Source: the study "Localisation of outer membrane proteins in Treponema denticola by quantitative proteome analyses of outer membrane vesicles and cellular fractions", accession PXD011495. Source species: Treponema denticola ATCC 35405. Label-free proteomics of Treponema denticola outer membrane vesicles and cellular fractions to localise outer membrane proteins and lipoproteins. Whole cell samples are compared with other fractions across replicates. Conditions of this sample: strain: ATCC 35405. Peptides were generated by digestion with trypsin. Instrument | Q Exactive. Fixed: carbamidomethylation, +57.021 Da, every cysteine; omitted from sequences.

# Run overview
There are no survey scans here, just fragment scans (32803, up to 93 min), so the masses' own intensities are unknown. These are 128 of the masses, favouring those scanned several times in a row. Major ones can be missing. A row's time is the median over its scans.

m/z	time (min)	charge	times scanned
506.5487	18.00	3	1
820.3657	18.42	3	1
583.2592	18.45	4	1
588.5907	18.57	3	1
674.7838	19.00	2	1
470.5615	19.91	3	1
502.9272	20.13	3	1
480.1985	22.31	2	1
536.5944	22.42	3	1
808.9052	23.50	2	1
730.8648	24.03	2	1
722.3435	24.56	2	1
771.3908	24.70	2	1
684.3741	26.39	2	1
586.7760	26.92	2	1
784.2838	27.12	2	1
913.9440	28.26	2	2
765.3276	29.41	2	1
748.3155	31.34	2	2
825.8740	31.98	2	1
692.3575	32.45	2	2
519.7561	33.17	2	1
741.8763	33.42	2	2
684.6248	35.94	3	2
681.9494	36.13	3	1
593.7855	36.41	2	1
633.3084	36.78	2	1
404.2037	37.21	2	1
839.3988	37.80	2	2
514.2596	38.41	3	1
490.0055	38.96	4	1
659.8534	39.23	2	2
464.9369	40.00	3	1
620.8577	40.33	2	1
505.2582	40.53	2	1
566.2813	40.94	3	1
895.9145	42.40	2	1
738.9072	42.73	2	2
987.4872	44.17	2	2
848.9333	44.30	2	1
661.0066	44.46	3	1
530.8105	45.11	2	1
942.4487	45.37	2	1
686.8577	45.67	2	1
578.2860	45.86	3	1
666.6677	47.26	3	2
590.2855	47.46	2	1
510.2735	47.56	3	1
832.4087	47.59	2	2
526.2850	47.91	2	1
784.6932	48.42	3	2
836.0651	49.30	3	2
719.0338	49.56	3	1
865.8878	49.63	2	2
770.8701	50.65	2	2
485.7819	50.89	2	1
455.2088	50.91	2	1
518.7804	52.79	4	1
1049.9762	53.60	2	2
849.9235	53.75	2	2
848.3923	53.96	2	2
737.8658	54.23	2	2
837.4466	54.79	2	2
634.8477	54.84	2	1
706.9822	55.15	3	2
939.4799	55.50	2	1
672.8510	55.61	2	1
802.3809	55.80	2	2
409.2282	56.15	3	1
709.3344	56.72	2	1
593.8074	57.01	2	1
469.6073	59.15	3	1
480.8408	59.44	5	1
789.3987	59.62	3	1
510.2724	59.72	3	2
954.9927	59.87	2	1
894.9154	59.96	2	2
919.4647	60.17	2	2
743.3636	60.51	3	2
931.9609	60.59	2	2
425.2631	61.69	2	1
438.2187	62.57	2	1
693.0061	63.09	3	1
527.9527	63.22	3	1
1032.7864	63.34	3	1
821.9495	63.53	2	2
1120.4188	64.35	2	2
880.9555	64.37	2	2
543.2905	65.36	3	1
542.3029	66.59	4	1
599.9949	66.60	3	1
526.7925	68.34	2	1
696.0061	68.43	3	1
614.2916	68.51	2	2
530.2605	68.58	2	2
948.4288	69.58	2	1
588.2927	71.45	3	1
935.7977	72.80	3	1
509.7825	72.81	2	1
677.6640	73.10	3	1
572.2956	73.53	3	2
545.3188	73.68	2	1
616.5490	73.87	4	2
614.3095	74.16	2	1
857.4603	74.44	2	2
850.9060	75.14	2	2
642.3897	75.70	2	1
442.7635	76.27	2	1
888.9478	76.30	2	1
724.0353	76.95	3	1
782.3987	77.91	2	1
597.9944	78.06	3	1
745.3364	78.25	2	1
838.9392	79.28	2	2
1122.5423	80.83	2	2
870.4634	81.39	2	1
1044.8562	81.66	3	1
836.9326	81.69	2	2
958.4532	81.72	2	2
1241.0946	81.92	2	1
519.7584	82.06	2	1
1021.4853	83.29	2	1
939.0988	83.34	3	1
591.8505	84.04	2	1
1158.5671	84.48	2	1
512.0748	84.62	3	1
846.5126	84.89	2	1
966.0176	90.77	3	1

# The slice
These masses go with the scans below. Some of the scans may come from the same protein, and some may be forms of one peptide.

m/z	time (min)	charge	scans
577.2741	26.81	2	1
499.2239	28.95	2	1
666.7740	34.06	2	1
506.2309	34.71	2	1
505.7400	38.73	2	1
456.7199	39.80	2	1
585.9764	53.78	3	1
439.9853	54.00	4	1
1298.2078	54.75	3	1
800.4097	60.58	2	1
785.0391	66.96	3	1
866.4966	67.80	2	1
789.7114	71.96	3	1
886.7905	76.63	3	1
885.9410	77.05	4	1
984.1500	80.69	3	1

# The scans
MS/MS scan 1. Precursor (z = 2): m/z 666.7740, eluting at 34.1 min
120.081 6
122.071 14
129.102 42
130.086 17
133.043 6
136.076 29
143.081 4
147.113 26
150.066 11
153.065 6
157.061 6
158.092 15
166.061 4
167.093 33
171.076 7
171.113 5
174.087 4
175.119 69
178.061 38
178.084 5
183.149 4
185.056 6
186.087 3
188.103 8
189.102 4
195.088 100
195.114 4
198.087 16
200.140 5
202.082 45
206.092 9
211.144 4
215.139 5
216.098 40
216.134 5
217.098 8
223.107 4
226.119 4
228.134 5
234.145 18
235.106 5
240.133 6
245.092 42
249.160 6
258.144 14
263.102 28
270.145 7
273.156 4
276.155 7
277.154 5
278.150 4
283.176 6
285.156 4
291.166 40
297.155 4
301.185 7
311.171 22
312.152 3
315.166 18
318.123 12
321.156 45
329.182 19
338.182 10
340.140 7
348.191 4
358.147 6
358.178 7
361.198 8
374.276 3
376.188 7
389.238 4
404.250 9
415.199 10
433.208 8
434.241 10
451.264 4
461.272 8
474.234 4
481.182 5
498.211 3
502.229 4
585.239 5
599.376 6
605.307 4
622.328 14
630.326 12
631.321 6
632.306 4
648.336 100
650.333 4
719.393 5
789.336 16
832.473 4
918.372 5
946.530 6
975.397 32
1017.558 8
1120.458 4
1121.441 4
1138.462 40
Identified fragments: y1 +R = 175.119, y3 +YC = 498.211, y4 +S = 585.239, y6 +GF = 789.336, y7 +E = 918.372, y8 +G = 975.397, y9 +Y = 1138.462, b2 +GH = 195.088, b3 +Y = 358.147, y1-NH3 = 158.092, y2-NH3 = 318.123, y3-NH3 = 481.182, y9-H2O = 1120.458, y9-NH3 = 1121.441, b3-H2O = 340.140, a2 = 167.093, immonium F = 120.081, immonium C(cam) = 133.043, immonium Y = 136.076
Assignment: GHYGEGFSYCR, probability 0.99
Protein: Lipoprotein (TDE_2457, Q73JQ2)

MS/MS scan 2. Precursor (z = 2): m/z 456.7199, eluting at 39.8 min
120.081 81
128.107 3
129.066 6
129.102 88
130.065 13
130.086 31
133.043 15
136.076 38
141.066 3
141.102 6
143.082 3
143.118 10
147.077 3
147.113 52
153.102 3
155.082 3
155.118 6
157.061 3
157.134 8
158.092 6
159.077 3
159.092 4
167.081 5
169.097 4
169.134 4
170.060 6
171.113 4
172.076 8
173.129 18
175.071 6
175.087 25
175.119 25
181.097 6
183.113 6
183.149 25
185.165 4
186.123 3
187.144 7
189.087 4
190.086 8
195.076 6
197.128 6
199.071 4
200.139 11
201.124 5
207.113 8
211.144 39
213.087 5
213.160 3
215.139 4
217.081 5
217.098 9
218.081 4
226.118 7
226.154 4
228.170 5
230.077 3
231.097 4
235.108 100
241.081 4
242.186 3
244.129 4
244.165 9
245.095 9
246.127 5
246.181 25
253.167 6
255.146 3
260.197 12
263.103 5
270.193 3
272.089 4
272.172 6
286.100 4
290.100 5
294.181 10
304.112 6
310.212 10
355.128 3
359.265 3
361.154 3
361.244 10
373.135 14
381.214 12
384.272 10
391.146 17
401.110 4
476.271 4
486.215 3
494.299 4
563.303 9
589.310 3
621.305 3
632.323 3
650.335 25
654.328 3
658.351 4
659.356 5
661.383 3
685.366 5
Identified fragments: y1 +K = 147.113, y2 +L = 260.197, y3 +T = 361.244, y4 +D = 476.271, y5 +S = 563.303, y6 +S = 650.335, b2 +DF = 263.103, y1-H2O = 129.102, y1-NH3 = 130.086, y2-H2O = 242.186, y6-H2O = 632.323, b2-H2O = 245.095, a2 = 235.108, int. SSD-H2O = 272.089, int. SSD = 290.100, int. SDT = 304.112, int. SSDT = 391.146, immonium F = 120.081
Assignment: DFSSDTLK, probability 0.99
Protein: Lipoprotein (TDE_2457, Q73JQ2)

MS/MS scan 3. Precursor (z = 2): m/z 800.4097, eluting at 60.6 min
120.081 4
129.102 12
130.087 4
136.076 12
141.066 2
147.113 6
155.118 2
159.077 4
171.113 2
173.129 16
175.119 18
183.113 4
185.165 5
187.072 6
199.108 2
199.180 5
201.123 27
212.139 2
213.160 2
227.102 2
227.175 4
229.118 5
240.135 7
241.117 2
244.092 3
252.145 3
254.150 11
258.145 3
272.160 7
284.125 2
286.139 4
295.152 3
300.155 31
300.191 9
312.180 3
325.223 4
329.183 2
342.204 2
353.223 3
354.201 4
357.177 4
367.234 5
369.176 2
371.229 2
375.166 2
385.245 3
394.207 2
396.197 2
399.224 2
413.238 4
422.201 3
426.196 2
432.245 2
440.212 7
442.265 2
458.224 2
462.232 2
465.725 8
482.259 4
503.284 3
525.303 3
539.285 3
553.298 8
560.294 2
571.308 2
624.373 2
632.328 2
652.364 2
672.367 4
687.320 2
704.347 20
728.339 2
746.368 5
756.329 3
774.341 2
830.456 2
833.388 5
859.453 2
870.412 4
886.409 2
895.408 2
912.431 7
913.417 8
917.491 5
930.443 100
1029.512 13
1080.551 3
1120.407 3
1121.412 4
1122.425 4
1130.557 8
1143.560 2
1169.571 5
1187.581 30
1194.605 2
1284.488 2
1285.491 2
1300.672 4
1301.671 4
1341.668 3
Identified fragments: y1 +R = 175.119, y2 +H = 312.180, y4 +FT = 560.294, y6 +GS = 704.347, y7 +E = 833.388, y8 +P = 930.443, y8(2+) = 465.725, y9 +V = 1029.512, y10 +T = 1130.557, y12 +LG = 1300.672, b2 +AD = 187.072, b3 +L = 300.155, b4 +L = 413.238, b6 +GT = 571.308, y2-NH3 = 295.152, y3-NH3 = 396.197, y6-NH3 = 687.320, y8-H2O = 912.431, y8-NH3 = 913.417, b6-H2O = 553.298, b7-H2O = 652.364, a2 = 159.077, a3 = 272.160, a4 = 385.245, int. LG = 171.113, int. PE-CO = 199.108, int. LL-CO = 199.180, int. PE = 227.102, int. LL = 227.175, int. DL = 229.118, int. GTV-H2O = 240.135, int. GTV = 258.145, int. PEG = 284.125, int. DLL = 342.204, int. LGTV = 371.229, int. DLLG = 399.224, immonium F = 120.081
Assignment: ADLLGTVPEGSFTHR, probability 0.99
Protein: V-type ATP synthase alpha chain (atpA, Q73M28)
Likely co-fragmented peptide: SIVIGTGNLNEADAVK, 2+, precursor 800.93. Ions: y1 = 147.113, b2 = 201.123, b3 = 300.191, y4 = 432.245, y5 = 503.284, y6 = 632.328, y7 = 746.368, y8 = 859.453, y13 = 1301.671

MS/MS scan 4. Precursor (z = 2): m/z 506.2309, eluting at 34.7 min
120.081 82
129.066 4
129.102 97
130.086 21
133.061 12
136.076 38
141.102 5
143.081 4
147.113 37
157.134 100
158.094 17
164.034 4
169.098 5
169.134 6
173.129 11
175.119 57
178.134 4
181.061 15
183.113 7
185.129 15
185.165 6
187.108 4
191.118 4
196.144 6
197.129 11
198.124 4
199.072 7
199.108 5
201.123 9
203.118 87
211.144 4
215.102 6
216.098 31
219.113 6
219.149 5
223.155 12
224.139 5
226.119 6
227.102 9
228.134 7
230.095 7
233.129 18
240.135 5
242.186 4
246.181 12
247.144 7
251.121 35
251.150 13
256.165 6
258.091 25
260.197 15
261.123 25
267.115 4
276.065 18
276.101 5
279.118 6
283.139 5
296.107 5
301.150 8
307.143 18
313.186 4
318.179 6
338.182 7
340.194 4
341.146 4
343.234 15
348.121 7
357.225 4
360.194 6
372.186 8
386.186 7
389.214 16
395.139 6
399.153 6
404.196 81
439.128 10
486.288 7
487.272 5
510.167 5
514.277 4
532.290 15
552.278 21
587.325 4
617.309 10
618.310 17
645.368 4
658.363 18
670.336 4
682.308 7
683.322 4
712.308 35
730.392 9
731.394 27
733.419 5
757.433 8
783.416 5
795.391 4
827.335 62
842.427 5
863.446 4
Identified fragments: y1 +R = 175.119, y2 +E[Methyl] = 318.179, y3 +A = 389.214, y4 +Y = 552.278, y5 +C = 712.308, y6 +D = 827.335, b2 +AI = 185.129, y1-NH3 = 158.094, y2-NH3 = 301.150, y3-NH3 = 372.186, a2 = 157.134, int. CYA = 395.139, int. DCY = 439.128, int. DCYA = 510.167, immonium Y = 136.076
Assignment: AIDCYAE[Methyl]R, probability 0.90
Protein: V-type ATP synthase alpha chain (atpA, Q73M28)

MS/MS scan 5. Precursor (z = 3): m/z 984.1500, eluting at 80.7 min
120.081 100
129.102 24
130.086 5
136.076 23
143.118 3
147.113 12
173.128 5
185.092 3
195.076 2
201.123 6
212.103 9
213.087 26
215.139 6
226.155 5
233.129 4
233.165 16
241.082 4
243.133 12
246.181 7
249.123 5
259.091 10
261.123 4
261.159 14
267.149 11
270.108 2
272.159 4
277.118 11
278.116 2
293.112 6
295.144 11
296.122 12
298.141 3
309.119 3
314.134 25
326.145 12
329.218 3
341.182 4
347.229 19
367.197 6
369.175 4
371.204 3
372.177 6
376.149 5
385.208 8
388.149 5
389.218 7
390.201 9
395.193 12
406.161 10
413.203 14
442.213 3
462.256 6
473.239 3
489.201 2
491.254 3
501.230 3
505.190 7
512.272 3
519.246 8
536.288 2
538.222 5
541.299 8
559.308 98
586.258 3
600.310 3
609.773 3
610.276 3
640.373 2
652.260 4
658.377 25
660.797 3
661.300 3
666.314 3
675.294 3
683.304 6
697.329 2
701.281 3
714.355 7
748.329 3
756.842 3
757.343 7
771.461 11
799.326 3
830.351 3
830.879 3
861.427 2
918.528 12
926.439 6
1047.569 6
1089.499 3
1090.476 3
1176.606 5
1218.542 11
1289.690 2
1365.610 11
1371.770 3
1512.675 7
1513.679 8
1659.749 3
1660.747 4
Identified fragments: y1 +K = 147.113, y2 +V = 246.181, y3 +T = 347.229, y4 +D = 462.256, y5 +P = 559.308, y6 +V = 658.377, y7 +I = 771.461, y8 +F = 918.528, y9 +E = 1047.569, y10 +E = 1176.606, y11 +L = 1289.690, b2 +KP = 226.155, b3 +Y = 389.218, b5 +PN = 600.310, b6 +N = 714.355, b8 +PD = 926.439, b9 +Y = 1089.499, b10 +E = 1218.542, b10(2+) = 609.773, b11 +F = 1365.610, b11(2+) = 683.304, b12 +F = 1512.675, b12(2+) = 756.842, b13 +F = 1659.749, y1-H2O = 129.102, y1-NH3 = 130.086, y3-H2O = 329.218, y5-H2O = 541.299, b3-H2O = 371.204, b6-NH3 = 697.329, b12-NH3(2+) = 748.329, int. TV-CO = 173.128, int. PD-CO = 185.092, int. TV = 201.123, int. PN = 212.103, int. PD = 213.087, int. LE-CO = 215.139, int. PY-CO = 233.129, int. FL-CO = 233.165, int. EE-H2O = 241.082, int. LE = 243.133, int. EF-CO = 249.123, int. EE = 259.091, int. PY = 261.123, int. FL = 261.159, int. FF-CO = 267.149, int. EF = 277.118, int. YE = 293.112, int. FF = 295.144, int. PDT-H2O = 296.122, int. PDT = 314.134, int. PNN = 326.145, int. LEE = 372.177, int. PDY = 376.149, int. EEF-H2O = 388.149, int. FLE = 390.201, int. EEF = 406.161, int. VPDT = 413.203, int. FFF = 442.213, int. PDYE = 505.190, int. FLEE = 519.246, int. PNNPD = 538.222, int. PYPNN = 586.258, int. PDYEF = 652.260, int. PDYEFF = 799.326, immonium F = 120.081, immonium Y = 136.076, b10(2+) M+1 = 610.276, b12(2+) M+1 = 757.343, b12 M+1 = 1513.679, b13 M+1 = 1660.747
Assignment: KPYPNNPDYEFFFLEEFIVPDTVK via the M+2 peak, probability 0.99
Protein: Lipoprotein (TDE_2457, Q73JQ2)

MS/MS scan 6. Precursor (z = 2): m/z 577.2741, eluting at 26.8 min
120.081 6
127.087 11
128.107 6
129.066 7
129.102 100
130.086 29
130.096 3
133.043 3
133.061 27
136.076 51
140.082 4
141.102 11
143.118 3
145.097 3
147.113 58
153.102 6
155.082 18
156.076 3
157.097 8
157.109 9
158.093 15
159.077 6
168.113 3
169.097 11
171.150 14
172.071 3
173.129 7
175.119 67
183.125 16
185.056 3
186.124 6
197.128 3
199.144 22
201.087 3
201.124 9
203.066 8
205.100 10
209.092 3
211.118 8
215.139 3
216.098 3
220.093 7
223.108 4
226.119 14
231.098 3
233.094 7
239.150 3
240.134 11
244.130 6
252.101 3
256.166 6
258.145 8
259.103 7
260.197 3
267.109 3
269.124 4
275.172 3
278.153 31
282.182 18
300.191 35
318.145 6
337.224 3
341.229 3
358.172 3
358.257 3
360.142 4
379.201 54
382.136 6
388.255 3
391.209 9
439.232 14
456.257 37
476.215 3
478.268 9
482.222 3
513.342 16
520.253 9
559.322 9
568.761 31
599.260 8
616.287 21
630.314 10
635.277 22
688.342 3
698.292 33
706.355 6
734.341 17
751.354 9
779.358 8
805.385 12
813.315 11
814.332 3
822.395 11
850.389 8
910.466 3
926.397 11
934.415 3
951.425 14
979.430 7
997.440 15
Identified fragments: y1 +R = 175.119, y5 = 698.292, y6 +D = 813.315, y7 +I = 926.397, y8 +A = 997.440, b3 +RAI = 341.229, b4 +D = 456.257, b5 +C = 616.287, b6 +Y = 779.358, b7 +A = 850.389, b8 +E = 979.430, y1-H2O = 157.109, y1-NH3 = 158.093, y3-NH3 = 358.172, y4-H2O = 520.253, b2-NH3 = 211.118, b4-NH3 = 439.232, b5-NH3 = 599.260, a6 = 751.354, a7 = 822.395, p-NH3(2+) = 568.761, immonium C(cam) = 133.043, immonium Y = 136.076
Assignment: RAIDCYAER, probability 0.99
Protein: V-type ATP synthase alpha chain (atpA, Q73M28)

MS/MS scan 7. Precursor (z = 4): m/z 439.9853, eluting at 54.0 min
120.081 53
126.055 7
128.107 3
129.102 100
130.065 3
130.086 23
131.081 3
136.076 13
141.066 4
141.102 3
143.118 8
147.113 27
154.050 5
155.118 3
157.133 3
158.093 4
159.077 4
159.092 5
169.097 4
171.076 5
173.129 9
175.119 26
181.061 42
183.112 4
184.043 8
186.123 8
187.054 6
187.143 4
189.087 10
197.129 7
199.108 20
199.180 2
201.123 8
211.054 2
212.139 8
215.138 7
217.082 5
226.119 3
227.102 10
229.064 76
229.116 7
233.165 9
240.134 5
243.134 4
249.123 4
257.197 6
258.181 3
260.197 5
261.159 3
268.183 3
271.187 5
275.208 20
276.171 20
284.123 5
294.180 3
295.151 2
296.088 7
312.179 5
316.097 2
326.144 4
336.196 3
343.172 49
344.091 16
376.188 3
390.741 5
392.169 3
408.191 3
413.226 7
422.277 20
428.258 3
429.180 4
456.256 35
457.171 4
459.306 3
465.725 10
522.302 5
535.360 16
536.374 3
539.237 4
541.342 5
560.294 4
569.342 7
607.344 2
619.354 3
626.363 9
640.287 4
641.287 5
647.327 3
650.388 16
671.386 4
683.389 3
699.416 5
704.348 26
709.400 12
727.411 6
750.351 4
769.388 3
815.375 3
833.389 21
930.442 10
Identified fragments: y1 +R = 175.119, y2 +H = 312.179, y3 +T = 413.226, y4 +F = 560.294, y5 +S = 647.327, y6 +G = 704.348, y7 +E = 833.389, y8 +P = 930.442, y8(2+) = 465.725, b3 +RAD = 343.172, b4 +L = 456.256, b5 +L = 569.342, b6 +G = 626.363, b7 +T = 727.411, y1-NH3 = 158.093, y2-NH3 = 295.151, y7-H2O = 815.375, y7-H2O(2+) = 408.191, b3-NH3 = 326.144, b5-H2O(2+) = 276.171, b7-H2O = 709.400, a4 = 428.258, a5 = 541.342, a7 = 699.416, int. PEG = 284.123, immonium F = 120.081
Assignment: RADLLGTVPEGSFTHR via the M+1 peak, probability 0.99
Protein: V-type ATP synthase alpha chain (atpA, Q73M28)

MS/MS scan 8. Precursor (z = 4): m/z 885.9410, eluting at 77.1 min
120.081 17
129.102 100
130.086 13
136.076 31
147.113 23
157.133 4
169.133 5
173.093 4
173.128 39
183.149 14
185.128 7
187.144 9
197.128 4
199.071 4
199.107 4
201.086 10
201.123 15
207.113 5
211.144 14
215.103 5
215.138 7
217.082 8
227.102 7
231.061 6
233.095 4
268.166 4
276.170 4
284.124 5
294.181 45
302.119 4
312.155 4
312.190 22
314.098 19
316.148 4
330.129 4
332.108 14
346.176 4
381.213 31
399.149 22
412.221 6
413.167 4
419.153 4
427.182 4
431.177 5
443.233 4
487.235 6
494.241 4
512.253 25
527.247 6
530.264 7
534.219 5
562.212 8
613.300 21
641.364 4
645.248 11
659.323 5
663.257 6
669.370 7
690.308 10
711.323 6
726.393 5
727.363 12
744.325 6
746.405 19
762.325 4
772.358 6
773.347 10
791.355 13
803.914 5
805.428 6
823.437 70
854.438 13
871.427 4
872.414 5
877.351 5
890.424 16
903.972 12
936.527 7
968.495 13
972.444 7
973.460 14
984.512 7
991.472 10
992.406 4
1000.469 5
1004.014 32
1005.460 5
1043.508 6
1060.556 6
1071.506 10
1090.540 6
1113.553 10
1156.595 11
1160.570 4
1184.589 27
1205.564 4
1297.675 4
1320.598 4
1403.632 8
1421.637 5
Identified fragments: y1 +K = 147.113, y2 +F = 294.181, y3 +S = 381.213, y4 +M = 512.253, y5 +T = 613.300, y7 +PL = 823.437, y7(2+) = 412.221, y8 +I = 936.527, y13(2+) = 746.405, y14(2+) +D = 803.914, y15(2+) +T = 854.438, y16(2+) +V = 903.972, y17(2+) +E = 968.495, y18(2+) +A = 1004.014, y19(2+) +I = 1060.556, y29(3+) = 1071.506, b2 +SI = 201.123, b7 = 727.363, b8 +Y = 890.424, b9 +T = 991.472, b10 +V = 1090.540, b11 +D = 1205.564, b12 +D = 1320.598, b13 +T = 1421.637, b13(2+) = 711.323, y1-H2O = 129.102, y1-NH3 = 130.086, y2-H2O = 276.170, y4-H2O = 494.241, y7-H2O = 805.428, b3-NH3 = 312.190, b8-H2O = 872.414, b9-H2O = 973.460, b9-H2O(2+) = 487.235, b13-H2O = 1403.632, a2 = 173.128, int. IA-CO = 157.133, int. AE-CO = 173.093, int. IP-CO = 183.149, int. IA = 185.128, int. TI-CO = 187.144, int. TI-H2O = 197.128, int. DT-H2O = 199.071, int. PE-CO = 199.107, int. AE = 201.086, int. IP = 211.144, int. VD = 215.103, int. TI = 215.138, int. DT = 217.082, int. PE = 227.102, int. DD = 231.061, int. TM = 233.095, int. PEG = 284.124, int. DDT-H2O = 314.098, int. TVD = 316.148, int. VDD = 330.129, int. DDT = 332.108, int. PEGD = 399.149, int. TVDD = 431.177, int. PLTM = 443.233, int. PLTMS = 530.264, int. PEGDY = 562.212, int. PEGDYT = 663.257, immonium F = 120.081, immonium Y = 136.076
Assignment: SIKPEGDYTVDDTIAEVTDERGNVIPLTMSFK, probability 0.99
Protein: V-type ATP synthase alpha chain (atpA, Q73M28)

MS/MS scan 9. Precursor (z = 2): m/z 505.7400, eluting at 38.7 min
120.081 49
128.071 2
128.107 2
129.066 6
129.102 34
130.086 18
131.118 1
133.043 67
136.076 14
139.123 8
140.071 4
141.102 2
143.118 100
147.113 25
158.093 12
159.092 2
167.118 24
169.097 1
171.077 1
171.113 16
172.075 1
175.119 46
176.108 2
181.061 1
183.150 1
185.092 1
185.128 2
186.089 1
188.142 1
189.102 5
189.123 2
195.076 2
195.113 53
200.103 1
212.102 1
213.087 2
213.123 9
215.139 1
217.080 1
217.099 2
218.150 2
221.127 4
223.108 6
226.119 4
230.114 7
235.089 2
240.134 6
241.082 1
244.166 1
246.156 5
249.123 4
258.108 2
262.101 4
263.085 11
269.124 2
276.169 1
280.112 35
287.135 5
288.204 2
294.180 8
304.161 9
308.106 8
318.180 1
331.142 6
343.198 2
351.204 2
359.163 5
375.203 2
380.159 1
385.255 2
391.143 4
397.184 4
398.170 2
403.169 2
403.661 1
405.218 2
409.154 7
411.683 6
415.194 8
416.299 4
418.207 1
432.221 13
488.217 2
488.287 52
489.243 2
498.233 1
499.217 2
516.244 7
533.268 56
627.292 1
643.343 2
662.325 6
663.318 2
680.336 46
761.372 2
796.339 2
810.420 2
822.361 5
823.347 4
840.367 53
Identified fragments: y1 +R = 175.119, y2 +E = 304.161, y3 +Q = 432.221, y4 +T = 533.268, y5 +F = 680.336, y6 +C = 840.367, b2 +GI = 171.113, b3 +C = 331.142, y1-NH3 = 158.093, y2-NH3 = 287.135, y3-NH3 = 415.194, y4-NH3 = 516.244, y5-H2O = 662.325, y6-H2O = 822.361, y6-NH3 = 823.347, y6-H2O(2+) = 411.683, a2 = 143.118, int. TQ-H2O = 212.102, int. FT-CO = 221.127, int. TQ = 230.114, int. FT = 249.123, int. QE = 258.108, int. CF-CO = 280.112, int. CF = 308.106, int. CFT-H2O = 391.143, int. CFT = 409.154, immonium F = 120.081, immonium C(cam) = 133.043
Assignment: GICFTQER, probability 0.99
Protein: Lipoprotein (TDE_2457, Q73JQ2)

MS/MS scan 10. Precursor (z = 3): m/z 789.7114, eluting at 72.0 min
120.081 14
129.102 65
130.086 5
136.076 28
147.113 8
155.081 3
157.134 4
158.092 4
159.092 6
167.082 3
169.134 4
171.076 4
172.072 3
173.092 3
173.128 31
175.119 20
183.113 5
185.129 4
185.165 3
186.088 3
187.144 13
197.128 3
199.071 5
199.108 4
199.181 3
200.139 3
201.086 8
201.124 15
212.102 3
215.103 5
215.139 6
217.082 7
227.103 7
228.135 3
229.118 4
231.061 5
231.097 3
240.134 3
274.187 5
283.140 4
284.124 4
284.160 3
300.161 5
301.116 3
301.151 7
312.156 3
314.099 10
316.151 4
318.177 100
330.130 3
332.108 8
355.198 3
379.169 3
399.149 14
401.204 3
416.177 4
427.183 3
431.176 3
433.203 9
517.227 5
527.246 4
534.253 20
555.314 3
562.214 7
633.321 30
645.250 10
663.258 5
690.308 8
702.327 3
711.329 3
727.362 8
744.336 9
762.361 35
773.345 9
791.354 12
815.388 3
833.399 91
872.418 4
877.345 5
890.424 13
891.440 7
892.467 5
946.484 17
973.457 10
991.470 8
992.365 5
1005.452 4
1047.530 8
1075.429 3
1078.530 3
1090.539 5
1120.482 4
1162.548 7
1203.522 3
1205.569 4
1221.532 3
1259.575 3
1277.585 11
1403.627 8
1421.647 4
Compared with scan 8, this peptide measures about 1173.62 Da lighter. Recurring here: scan 8's b2, b7, b8, b9, b10, b11, b13 and b13(2+).
Identified fragments: y1 +R = 175.119, y2 +E[Methyl] = 318.177, y3 +D = 433.203, y4 +T = 534.253, y5 +V = 633.321, y6 +E = 762.361, y7 +A = 833.399, y8 +I = 946.484, y9 +T = 1047.530, y10 +D = 1162.548, y11 +D = 1277.585, b2 +SI = 201.124, b5 +KPE = 555.314, b7 +GD = 727.362, b8 +Y = 890.424, b9 +T = 991.470, b10 +V = 1090.539, b11 +D = 1205.569, b13 +DT = 1421.647, b13(2+) = 711.329, y1-NH3 = 158.092, y2-NH3 = 301.151, y3-NH3 = 416.177, y4-NH3 = 517.227, y7-H2O = 815.388, y11-H2O = 1259.575, b2-H2O = 183.113, b8-H2O = 872.418, b9-H2O = 973.457, b13-H2O = 1403.627, b13-H2O(2+) = 702.327, a2 = 173.128, int. IA-CO = 157.134, int. AE-CO = 173.092, int. IA = 185.129, int. TI-CO = 187.144, int. TI-H2O = 197.128, int. DT-H2O = 199.071, int. PE-CO = 199.108, int. AE = 201.086, int. VD = 215.103, int. TI = 215.139, int. DT = 217.082, int. PE = 227.103, int. EV = 229.118, int. DD = 231.061, int. PEG = 284.124, int. DDT-H2O = 314.099, int. TVD = 316.151, int. VDD = 330.130, int. DDT = 332.108, int. KPE = 355.198, int. PEGD = 399.149, int. DTIA = 401.204, int. TVDD = 431.176, int. PEGDY = 562.214, int. PEGDYT = 663.258, immonium Y = 136.076
Assignment: SIKPEGDYTVDDTIAEVTDE[Methyl]R, probability 0.90
Protein: V-type ATP synthase alpha chain (atpA, Q73M28)

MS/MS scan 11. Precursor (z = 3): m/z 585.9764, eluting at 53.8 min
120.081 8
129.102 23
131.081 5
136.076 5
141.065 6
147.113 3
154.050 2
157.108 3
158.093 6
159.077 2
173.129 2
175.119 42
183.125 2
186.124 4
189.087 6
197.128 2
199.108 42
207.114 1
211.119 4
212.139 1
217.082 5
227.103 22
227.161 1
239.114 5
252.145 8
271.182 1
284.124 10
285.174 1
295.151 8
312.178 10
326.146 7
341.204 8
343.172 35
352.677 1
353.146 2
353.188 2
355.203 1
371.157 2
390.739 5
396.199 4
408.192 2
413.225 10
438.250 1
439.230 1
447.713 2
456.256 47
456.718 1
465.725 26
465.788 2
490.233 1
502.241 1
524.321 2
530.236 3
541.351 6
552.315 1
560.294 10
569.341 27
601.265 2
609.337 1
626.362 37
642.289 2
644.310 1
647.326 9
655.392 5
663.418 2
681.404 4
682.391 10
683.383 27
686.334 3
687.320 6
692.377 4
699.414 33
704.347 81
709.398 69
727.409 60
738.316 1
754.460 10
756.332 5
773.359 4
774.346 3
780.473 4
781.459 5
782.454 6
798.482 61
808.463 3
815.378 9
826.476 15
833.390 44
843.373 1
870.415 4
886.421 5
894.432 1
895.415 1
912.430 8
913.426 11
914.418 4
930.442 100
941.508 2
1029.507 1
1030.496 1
Relative to scan 3, this peptide measures about 156.10 Da heavier. Shared peaks include that scan's y1, y2, y4, y6, y7, y8, y8(2+) and y9. Shifted by that mass: that scan's b2 to 343.172 (b3 here), b3 to 456.256 (b4 here), b4 to 569.341 (b5 here), b6 to 727.409 (b7 here).
Identified fragments: y1 +R = 175.119, y2 +H = 312.178, y3 +T = 413.225, y3(2+) = 207.114, y4 +F = 560.294, y5 +S = 647.326, y6 +G = 704.347, y6(2+) = 352.677, y7 +E = 833.390, y8 +P = 930.442, y8(2+) = 465.725, y9 +V = 1029.507, b3 +RAD = 343.172, b4 +L = 456.256, b5 +L = 569.341, b5(2+) = 285.174, b6 +G = 626.362, b7 +T = 727.409, b8 +V = 826.476, y1-H2O = 157.108, y1-NH3 = 158.093, y2-NH3 = 295.151, y3-NH3 = 396.199, y6-H2O = 686.334, y6-NH3 = 687.320, y7-H2O = 815.378, y7-H2O(2+) = 408.192, y8-H2O = 912.430, y8-H2O(2+) = 456.718, b2-NH3 = 211.119, b3-NH3 = 326.146, b4-H2O = 438.250, b4-NH3 = 439.230, b5-NH3 = 552.315, b6-NH3 = 609.337, b7-H2O = 709.398, b7-H2O(2+) = 355.203, b8-H2O = 808.463, a7 = 699.414, a8 = 798.482, int. GT-CO = 131.081, int. GT-H2O = 141.065, int. GT = 159.077, int. VP = 197.128, int. PE-CO = 199.108, int. PE = 227.103, int. TH = 239.114, int. PEG = 284.124, int. PEGS = 371.157, immonium F = 120.081
Assignment: RADLLGTVPEGSFTHR, probability 0.99
Protein: V-type ATP synthase alpha chain (atpA, Q73M28)

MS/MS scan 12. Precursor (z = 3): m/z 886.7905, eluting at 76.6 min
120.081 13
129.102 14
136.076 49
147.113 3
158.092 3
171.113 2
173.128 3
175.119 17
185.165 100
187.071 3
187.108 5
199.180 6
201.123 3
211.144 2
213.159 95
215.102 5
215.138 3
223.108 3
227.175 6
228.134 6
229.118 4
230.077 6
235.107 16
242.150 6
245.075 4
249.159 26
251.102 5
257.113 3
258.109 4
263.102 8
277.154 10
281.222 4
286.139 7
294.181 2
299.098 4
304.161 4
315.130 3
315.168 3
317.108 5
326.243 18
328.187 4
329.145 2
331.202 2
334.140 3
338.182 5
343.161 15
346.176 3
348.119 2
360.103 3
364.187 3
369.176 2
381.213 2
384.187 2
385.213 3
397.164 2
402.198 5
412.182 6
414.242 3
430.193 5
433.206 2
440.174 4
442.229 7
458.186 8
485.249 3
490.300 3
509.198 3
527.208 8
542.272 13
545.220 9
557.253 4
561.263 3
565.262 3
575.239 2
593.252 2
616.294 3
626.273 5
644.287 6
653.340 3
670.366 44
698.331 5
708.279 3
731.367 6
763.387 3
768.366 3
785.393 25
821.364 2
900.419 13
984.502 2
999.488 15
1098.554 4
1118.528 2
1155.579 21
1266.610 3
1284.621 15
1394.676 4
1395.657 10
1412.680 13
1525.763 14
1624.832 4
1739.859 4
Identified fragments: y1 +R = 175.119, y2 +Y = 338.182, y3 +F = 485.249, y4 +G = 542.272, y5 +K = 670.366, y6 +D = 785.393, y7 +D = 900.419, y8 +V = 999.488, y9 +V = 1098.554, y10 +G = 1155.579, y11 +E = 1284.621, y12 +Q = 1412.680, y13 +I = 1525.763, y13(2+) = 763.387, y14 +V = 1624.832, y15 +D = 1739.859, b2 +VI = 213.159, b3 +L = 326.243, y1-NH3 = 158.092, y5-NH3 = 653.340, y6-NH3 = 768.366, y11-H2O = 1266.610, y12-H2O = 1394.676, y12-NH3 = 1395.657, y12-NH3(2+) = 698.331, a2 = 185.165, int. GL = 171.113, int. EG = 187.071, int. DV-CO = 187.108, int. IL-CO = 199.180, int. LD-CO = 201.123, int. DV = 215.102, int. YS-CO = 223.108, int. IL = 227.175, int. GGL = 228.134, int. LD = 229.118, int. DGG = 230.077, int. IQ = 242.150, int. LY-CO = 249.159, int. YS = 251.102, int. QE = 258.109, int. LY = 277.154, int. GLD = 286.139, int. QEG = 315.130, int. SDGG = 317.108, int. LDV = 328.187, int. DGGL = 343.161, int. LYS-H2O = 346.176, int. LYS = 364.187, immonium F = 120.081, immonium Y = 136.076
Assignment: VILYSDGGLDVIQEGVVDDKGFYR via the M+1 peak, probability 0.99
Protein: Uncharacterized protein (TDE_2130, Q73KT7)

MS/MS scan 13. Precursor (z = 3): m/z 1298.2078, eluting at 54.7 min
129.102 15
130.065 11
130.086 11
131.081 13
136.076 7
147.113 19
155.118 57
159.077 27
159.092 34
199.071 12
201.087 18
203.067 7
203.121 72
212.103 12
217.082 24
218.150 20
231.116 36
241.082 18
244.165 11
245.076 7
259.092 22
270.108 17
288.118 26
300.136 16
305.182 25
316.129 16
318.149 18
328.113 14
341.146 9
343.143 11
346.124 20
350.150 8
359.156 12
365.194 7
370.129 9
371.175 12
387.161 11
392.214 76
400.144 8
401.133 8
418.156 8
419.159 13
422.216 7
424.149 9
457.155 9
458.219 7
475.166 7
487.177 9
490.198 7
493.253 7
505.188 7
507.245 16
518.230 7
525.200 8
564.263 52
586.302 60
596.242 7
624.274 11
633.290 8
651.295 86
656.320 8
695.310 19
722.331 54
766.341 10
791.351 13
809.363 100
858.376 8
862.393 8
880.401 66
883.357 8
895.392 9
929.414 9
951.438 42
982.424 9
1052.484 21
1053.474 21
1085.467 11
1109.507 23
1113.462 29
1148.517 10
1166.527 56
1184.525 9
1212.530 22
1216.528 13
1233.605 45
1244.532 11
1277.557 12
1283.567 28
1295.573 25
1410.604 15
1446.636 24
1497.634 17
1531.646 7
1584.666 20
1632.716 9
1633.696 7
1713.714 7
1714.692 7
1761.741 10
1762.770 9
Identified fragments: y1 +K = 147.113, y2 +A = 218.150, y3 +S = 305.182, y4 +S = 392.214, y5 +D = 507.245, y6 +G = 564.263, y7 +S = 651.295, y8 +A = 722.331, y9 +S = 809.363, y10 +A = 880.401, y11 +A = 951.438, y12 +T = 1052.484, y13 +G = 1109.507, y14 +G = 1166.527, y15 +E = 1295.573, y16 +D = 1410.604, y17 +S = 1497.634, y18 +S = 1584.666, y19 +E = 1713.714, b2 +VM = 231.116, b3 +S = 318.149, b5 +AE = 518.230, b12 = 1113.462, b13 +V = 1212.530, b14 +A = 1283.567, b15 +Y = 1446.636, b16 +W = 1632.716, b17 +E = 1761.741, y1-H2O = 129.102, y1-NH3 = 130.086, y7-H2O = 633.290, y9-H2O = 791.351, y10-H2O = 862.393, y14-H2O = 1148.517, y15-H2O = 1277.557, b3-H2O = 300.136, b4-H2O = 371.175, a2 = 203.121, a12 = 1085.467, int. SA-CO = 131.081, int. SA = 159.077, int. SE-H2O = 199.071, int. AE = 201.087, int. SD = 203.067, int. SE = 217.082, int. EE-H2O = 241.082, int. DE = 245.076, int. EE = 259.092, int. SAE-H2O = 270.108, int. SAE = 288.118, int. WE = 316.129, int. SEE-H2O = 328.113, int. SEE = 346.124, int. YW = 350.150, int. SAEA = 359.156, int. AGHV = 365.194, int. MSAE = 419.159, int. SEEE = 475.166, immonium Y = 136.076, immonium W = 159.092
Assignment: VMSAEASDGAGHVAYWEASEEESSDEGGTAASASGDSSAK via the M+2 peak, probability 0.99
Protein: Uncharacterized protein (TDE_2130, Q73KT7)

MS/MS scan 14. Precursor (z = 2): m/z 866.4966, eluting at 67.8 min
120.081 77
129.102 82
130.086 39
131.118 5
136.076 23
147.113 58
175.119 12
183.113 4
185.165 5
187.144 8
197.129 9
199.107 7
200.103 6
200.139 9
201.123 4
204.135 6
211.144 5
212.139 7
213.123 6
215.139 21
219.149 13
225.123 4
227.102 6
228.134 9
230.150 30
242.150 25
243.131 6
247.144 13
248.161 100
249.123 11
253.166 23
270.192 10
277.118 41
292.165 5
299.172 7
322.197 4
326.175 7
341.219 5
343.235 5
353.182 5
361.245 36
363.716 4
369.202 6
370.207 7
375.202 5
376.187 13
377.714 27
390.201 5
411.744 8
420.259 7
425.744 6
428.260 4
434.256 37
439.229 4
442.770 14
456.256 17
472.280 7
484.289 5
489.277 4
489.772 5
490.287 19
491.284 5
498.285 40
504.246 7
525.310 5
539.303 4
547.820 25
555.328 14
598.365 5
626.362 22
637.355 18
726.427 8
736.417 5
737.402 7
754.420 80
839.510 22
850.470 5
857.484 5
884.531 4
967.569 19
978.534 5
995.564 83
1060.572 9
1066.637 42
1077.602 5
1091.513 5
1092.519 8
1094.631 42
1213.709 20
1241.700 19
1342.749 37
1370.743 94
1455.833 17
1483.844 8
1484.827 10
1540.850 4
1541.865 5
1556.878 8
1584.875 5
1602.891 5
Identified fragments: y1 +K = 147.113, y2 +T = 248.161, y3 +I = 361.245, y4 +E = 490.287, y5 +F = 637.355, y6 +V = 736.417, b2 +IR = 270.192, b4 +GE = 456.256, b5 +V = 555.328, b6 +A = 626.362, b7 +Q = 754.420, b7(2+) = 377.714, b8(2+) +L = 434.256, b9 +Q = 995.564, b9(2+) = 498.285, b10 +V = 1094.631, b10(2+) = 547.820, b11 +F = 1241.700, b12 +E = 1370.743, b14 +IT = 1584.875, y1-H2O = 129.102, y1-NH3 = 130.086, y2-H2O = 230.150, y3-H2O = 343.235, y4-H2O = 472.280, b2-NH3 = 253.166, b4-NH3 = 439.229, b7-NH3(2+) = 369.202, b8-NH3 = 850.470, b8-NH3(2+) = 425.744, b9-NH3 = 978.534, b9-NH3(2+) = 489.772, b10-NH3 = 1077.602, b10-NH3(2+) = 539.303, a4 = 428.260, a6 = 598.365, a7 = 726.427, a9 = 967.569, a10 = 1066.637, a11 = 1213.709, a12 = 1342.749, a14 = 1556.878, p-NH3(2+) = 857.484, int. IT-CO = 187.144, int. IT-H2O = 197.129, int. AQ = 200.103, int. QV-CO = 200.139, int. IT = 215.139, int. VF-CO = 219.149, int. QV = 228.134, int. QL = 242.150, int. VF = 247.144, int. FE-CO = 249.123, int. FE = 277.118, int. VAQ = 299.172, int. LQV = 341.219, int. QLQ = 370.207, int. QVF = 375.202, int. VFE = 376.187, int. FEI = 390.201, int. QVFE = 504.246, immonium F = 120.081
Assignment: IRGEVAQLQVFEITK via the M+1 peak, probability 0.99
Protein: V-type ATP synthase alpha chain (atpA, Q73M28)

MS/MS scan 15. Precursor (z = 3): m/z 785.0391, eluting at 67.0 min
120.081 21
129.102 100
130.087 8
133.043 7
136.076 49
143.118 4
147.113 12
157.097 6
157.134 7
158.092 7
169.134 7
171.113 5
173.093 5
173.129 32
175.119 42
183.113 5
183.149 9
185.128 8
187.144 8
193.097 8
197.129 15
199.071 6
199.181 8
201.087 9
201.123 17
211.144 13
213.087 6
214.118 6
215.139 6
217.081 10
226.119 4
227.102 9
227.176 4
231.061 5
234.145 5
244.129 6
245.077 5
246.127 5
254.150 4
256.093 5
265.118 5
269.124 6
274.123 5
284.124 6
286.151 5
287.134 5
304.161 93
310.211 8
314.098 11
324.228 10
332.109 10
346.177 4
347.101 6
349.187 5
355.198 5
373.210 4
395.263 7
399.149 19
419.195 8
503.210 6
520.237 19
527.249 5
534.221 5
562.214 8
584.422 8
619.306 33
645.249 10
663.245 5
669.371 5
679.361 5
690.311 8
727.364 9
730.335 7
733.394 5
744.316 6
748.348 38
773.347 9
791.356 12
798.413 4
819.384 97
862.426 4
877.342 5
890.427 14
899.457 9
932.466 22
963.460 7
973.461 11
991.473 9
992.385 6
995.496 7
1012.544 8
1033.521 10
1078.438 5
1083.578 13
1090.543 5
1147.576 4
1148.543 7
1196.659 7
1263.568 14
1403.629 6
Against scan 10, this peptide measures about 14.02 Da lighter. Recurring here: scan 10's b2, b7, b8, b9, b10 and y1. Shifted by that mass: that scan's y2 to 304.161, y4 to 520.237, y5 to 619.306, y6 to 748.348, y7 to 819.384.
Identified fragments: y1 +R = 175.119, y2 +E = 304.161, y4 +TD = 520.237, y5 +V = 619.306, y6 +E = 748.348, y7 +A = 819.384, y8 +I = 932.466, y9 +T = 1033.521, y10 +D = 1148.543, y11 +D = 1263.568, b2 +SI = 201.123, b7 = 727.364, b8 +Y = 890.427, b9 +T = 991.473, b10 +V = 1090.543, y1-NH3 = 158.092, y2-H2O = 286.151, y2-NH3 = 287.134, y4-NH3 = 503.210, y6-H2O = 730.335, b2-H2O = 183.113, b9-H2O = 973.461, b13-H2O = 1403.629, a2 = 173.129, a8 = 862.426, int. IA-CO = 157.134, int. AE-CO = 173.093, int. IA = 185.128, int. TI-CO = 187.144, int. TI-H2O = 197.129, int. DT-H2O = 199.071, int. AE = 201.087, int. TI = 215.139, int. DT = 217.081, int. PE = 227.102, int. DD = 231.061, int. DE = 245.077, int. YT = 265.118, int. PEG = 284.124, int. DDT-H2O = 314.098, int. DDT = 332.109, int. KPE = 355.198, int. PEGD = 399.149, int. PEGDY = 562.214, immonium Y = 136.076
Assignment: SIKPEGDYTVDDTIAEVTDER, probability 0.99
Protein: V-type ATP synthase alpha chain (atpA, Q73M28)

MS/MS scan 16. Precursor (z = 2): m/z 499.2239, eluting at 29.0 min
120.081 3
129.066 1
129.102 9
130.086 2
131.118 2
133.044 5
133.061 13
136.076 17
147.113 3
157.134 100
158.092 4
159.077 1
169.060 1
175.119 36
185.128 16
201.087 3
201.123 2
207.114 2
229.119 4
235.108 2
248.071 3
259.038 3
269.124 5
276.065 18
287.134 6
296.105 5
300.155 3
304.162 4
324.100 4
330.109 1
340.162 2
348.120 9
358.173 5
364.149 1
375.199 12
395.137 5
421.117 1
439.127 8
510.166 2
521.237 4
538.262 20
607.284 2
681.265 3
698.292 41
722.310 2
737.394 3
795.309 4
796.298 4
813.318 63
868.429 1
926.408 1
Against scan 4, this peptide measures about 14.01 Da lighter. Recurring here: scan 4's b2 and y1. Moved by the same mass: that scan's y2 to 304.162, y3 to 375.199, y4 to 538.262, y5 to 698.292, y6 to 813.318.
Identified fragments: y1 +R = 175.119, y2 +E = 304.162, y3 +A = 375.199, y4 +Y = 538.262, y5 +C = 698.292, y6 +D = 813.318, y7 +I = 926.408, b2 +AI = 185.128, b3 +D = 300.155, y1-NH3 = 158.092, y2-NH3 = 287.134, y3-NH3 = 358.173, y4-NH3 = 521.237, y5-NH3 = 681.265, y6-H2O = 795.309, y6-NH3 = 796.298, a2 = 157.134, int. AE = 201.087, int. ID-CO = 201.123, int. YA-CO = 207.114, int. ID = 229.119, int. YA = 235.108, int. DC-CO = 248.071, int. DC = 276.065, int. CY-CO = 296.105, int. CY = 324.100, int. YAE = 364.149, int. CYA = 395.137, int. DCY = 439.127, int. DCYA = 510.166, immonium C(cam) = 133.044, immonium Y = 136.076
Assignment: AIDCYAER, probability 0.99
Protein: V-type ATP synthase alpha chain (atpA, Q73M28)

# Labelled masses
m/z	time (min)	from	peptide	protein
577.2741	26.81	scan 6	RAIDCYAER	atpA
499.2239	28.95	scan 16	AIDCYAER	atpA
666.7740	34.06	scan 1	GHYGEGFSYCR	Lipoprotein (Q73JQ2)
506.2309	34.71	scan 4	AIDCYAE[Methyl]R	atpA
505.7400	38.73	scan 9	GICFTQER	Lipoprotein (Q73JQ2)
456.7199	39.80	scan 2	DFSSDTLK	Lipoprotein (Q73JQ2)
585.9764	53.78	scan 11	RADLLGTVPEGSFTHR	atpA
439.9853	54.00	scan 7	RADLLGTVPEGSFTHR via the M+1 peak	atpA
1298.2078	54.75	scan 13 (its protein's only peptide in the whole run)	VMSAEASDGAGHVAYWEASEEESSDEGGTAASASGDSSAK via the M+2 peak	Uncharacterized protein (Q73KT7) (rests on one peptide)
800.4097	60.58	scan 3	ADLLGTVPEGSFTHR	atpA
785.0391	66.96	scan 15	SIKPEGDYTVDDTIAEVTDER	atpA
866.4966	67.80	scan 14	IRGEVAQLQVFEITK via the M+1 peak	atpA
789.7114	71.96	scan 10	SIKPEGDYTVDDTIAEVTDE[Methyl]R	atpA
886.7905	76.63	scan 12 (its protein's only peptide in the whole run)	VILYSDGGLDVIQEGVVDDKGFYR via the M+1 peak	Uncharacterized protein (Q73KT7) (rests on one peptide)
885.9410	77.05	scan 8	SIKPEGDYTVDDTIAEVTDERGNVIPLTMSFK	atpA
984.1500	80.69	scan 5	KPYPNNPDYEFFFLEEFIVPDTVK via the M+2 peak	Lipoprotein (Q73JQ2)

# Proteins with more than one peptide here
- Scans 1, 2, 5 and 9: 4 peptides of Lipoprotein (TDE_2457, Q73JQ2). These scans cover residues 98-105, 169-192, 217-224 and 237-247 of its 290 residues.
- Scans 3, 4, 6, 7, 8, 10, 11, 14, 15 and 16: 7 peptides of V-type ATP synthase alpha chain (atpA, Q73M28). These scans cover residues 46-60, 135-150, 165-196 and 201-209 of its 589 residues.
- Scans 12 and 13: 2 peptides of Uncharacterized protein (TDE_2130, Q73KT7). These scans cover residues 48-71 and 78-117 of its 161 residues.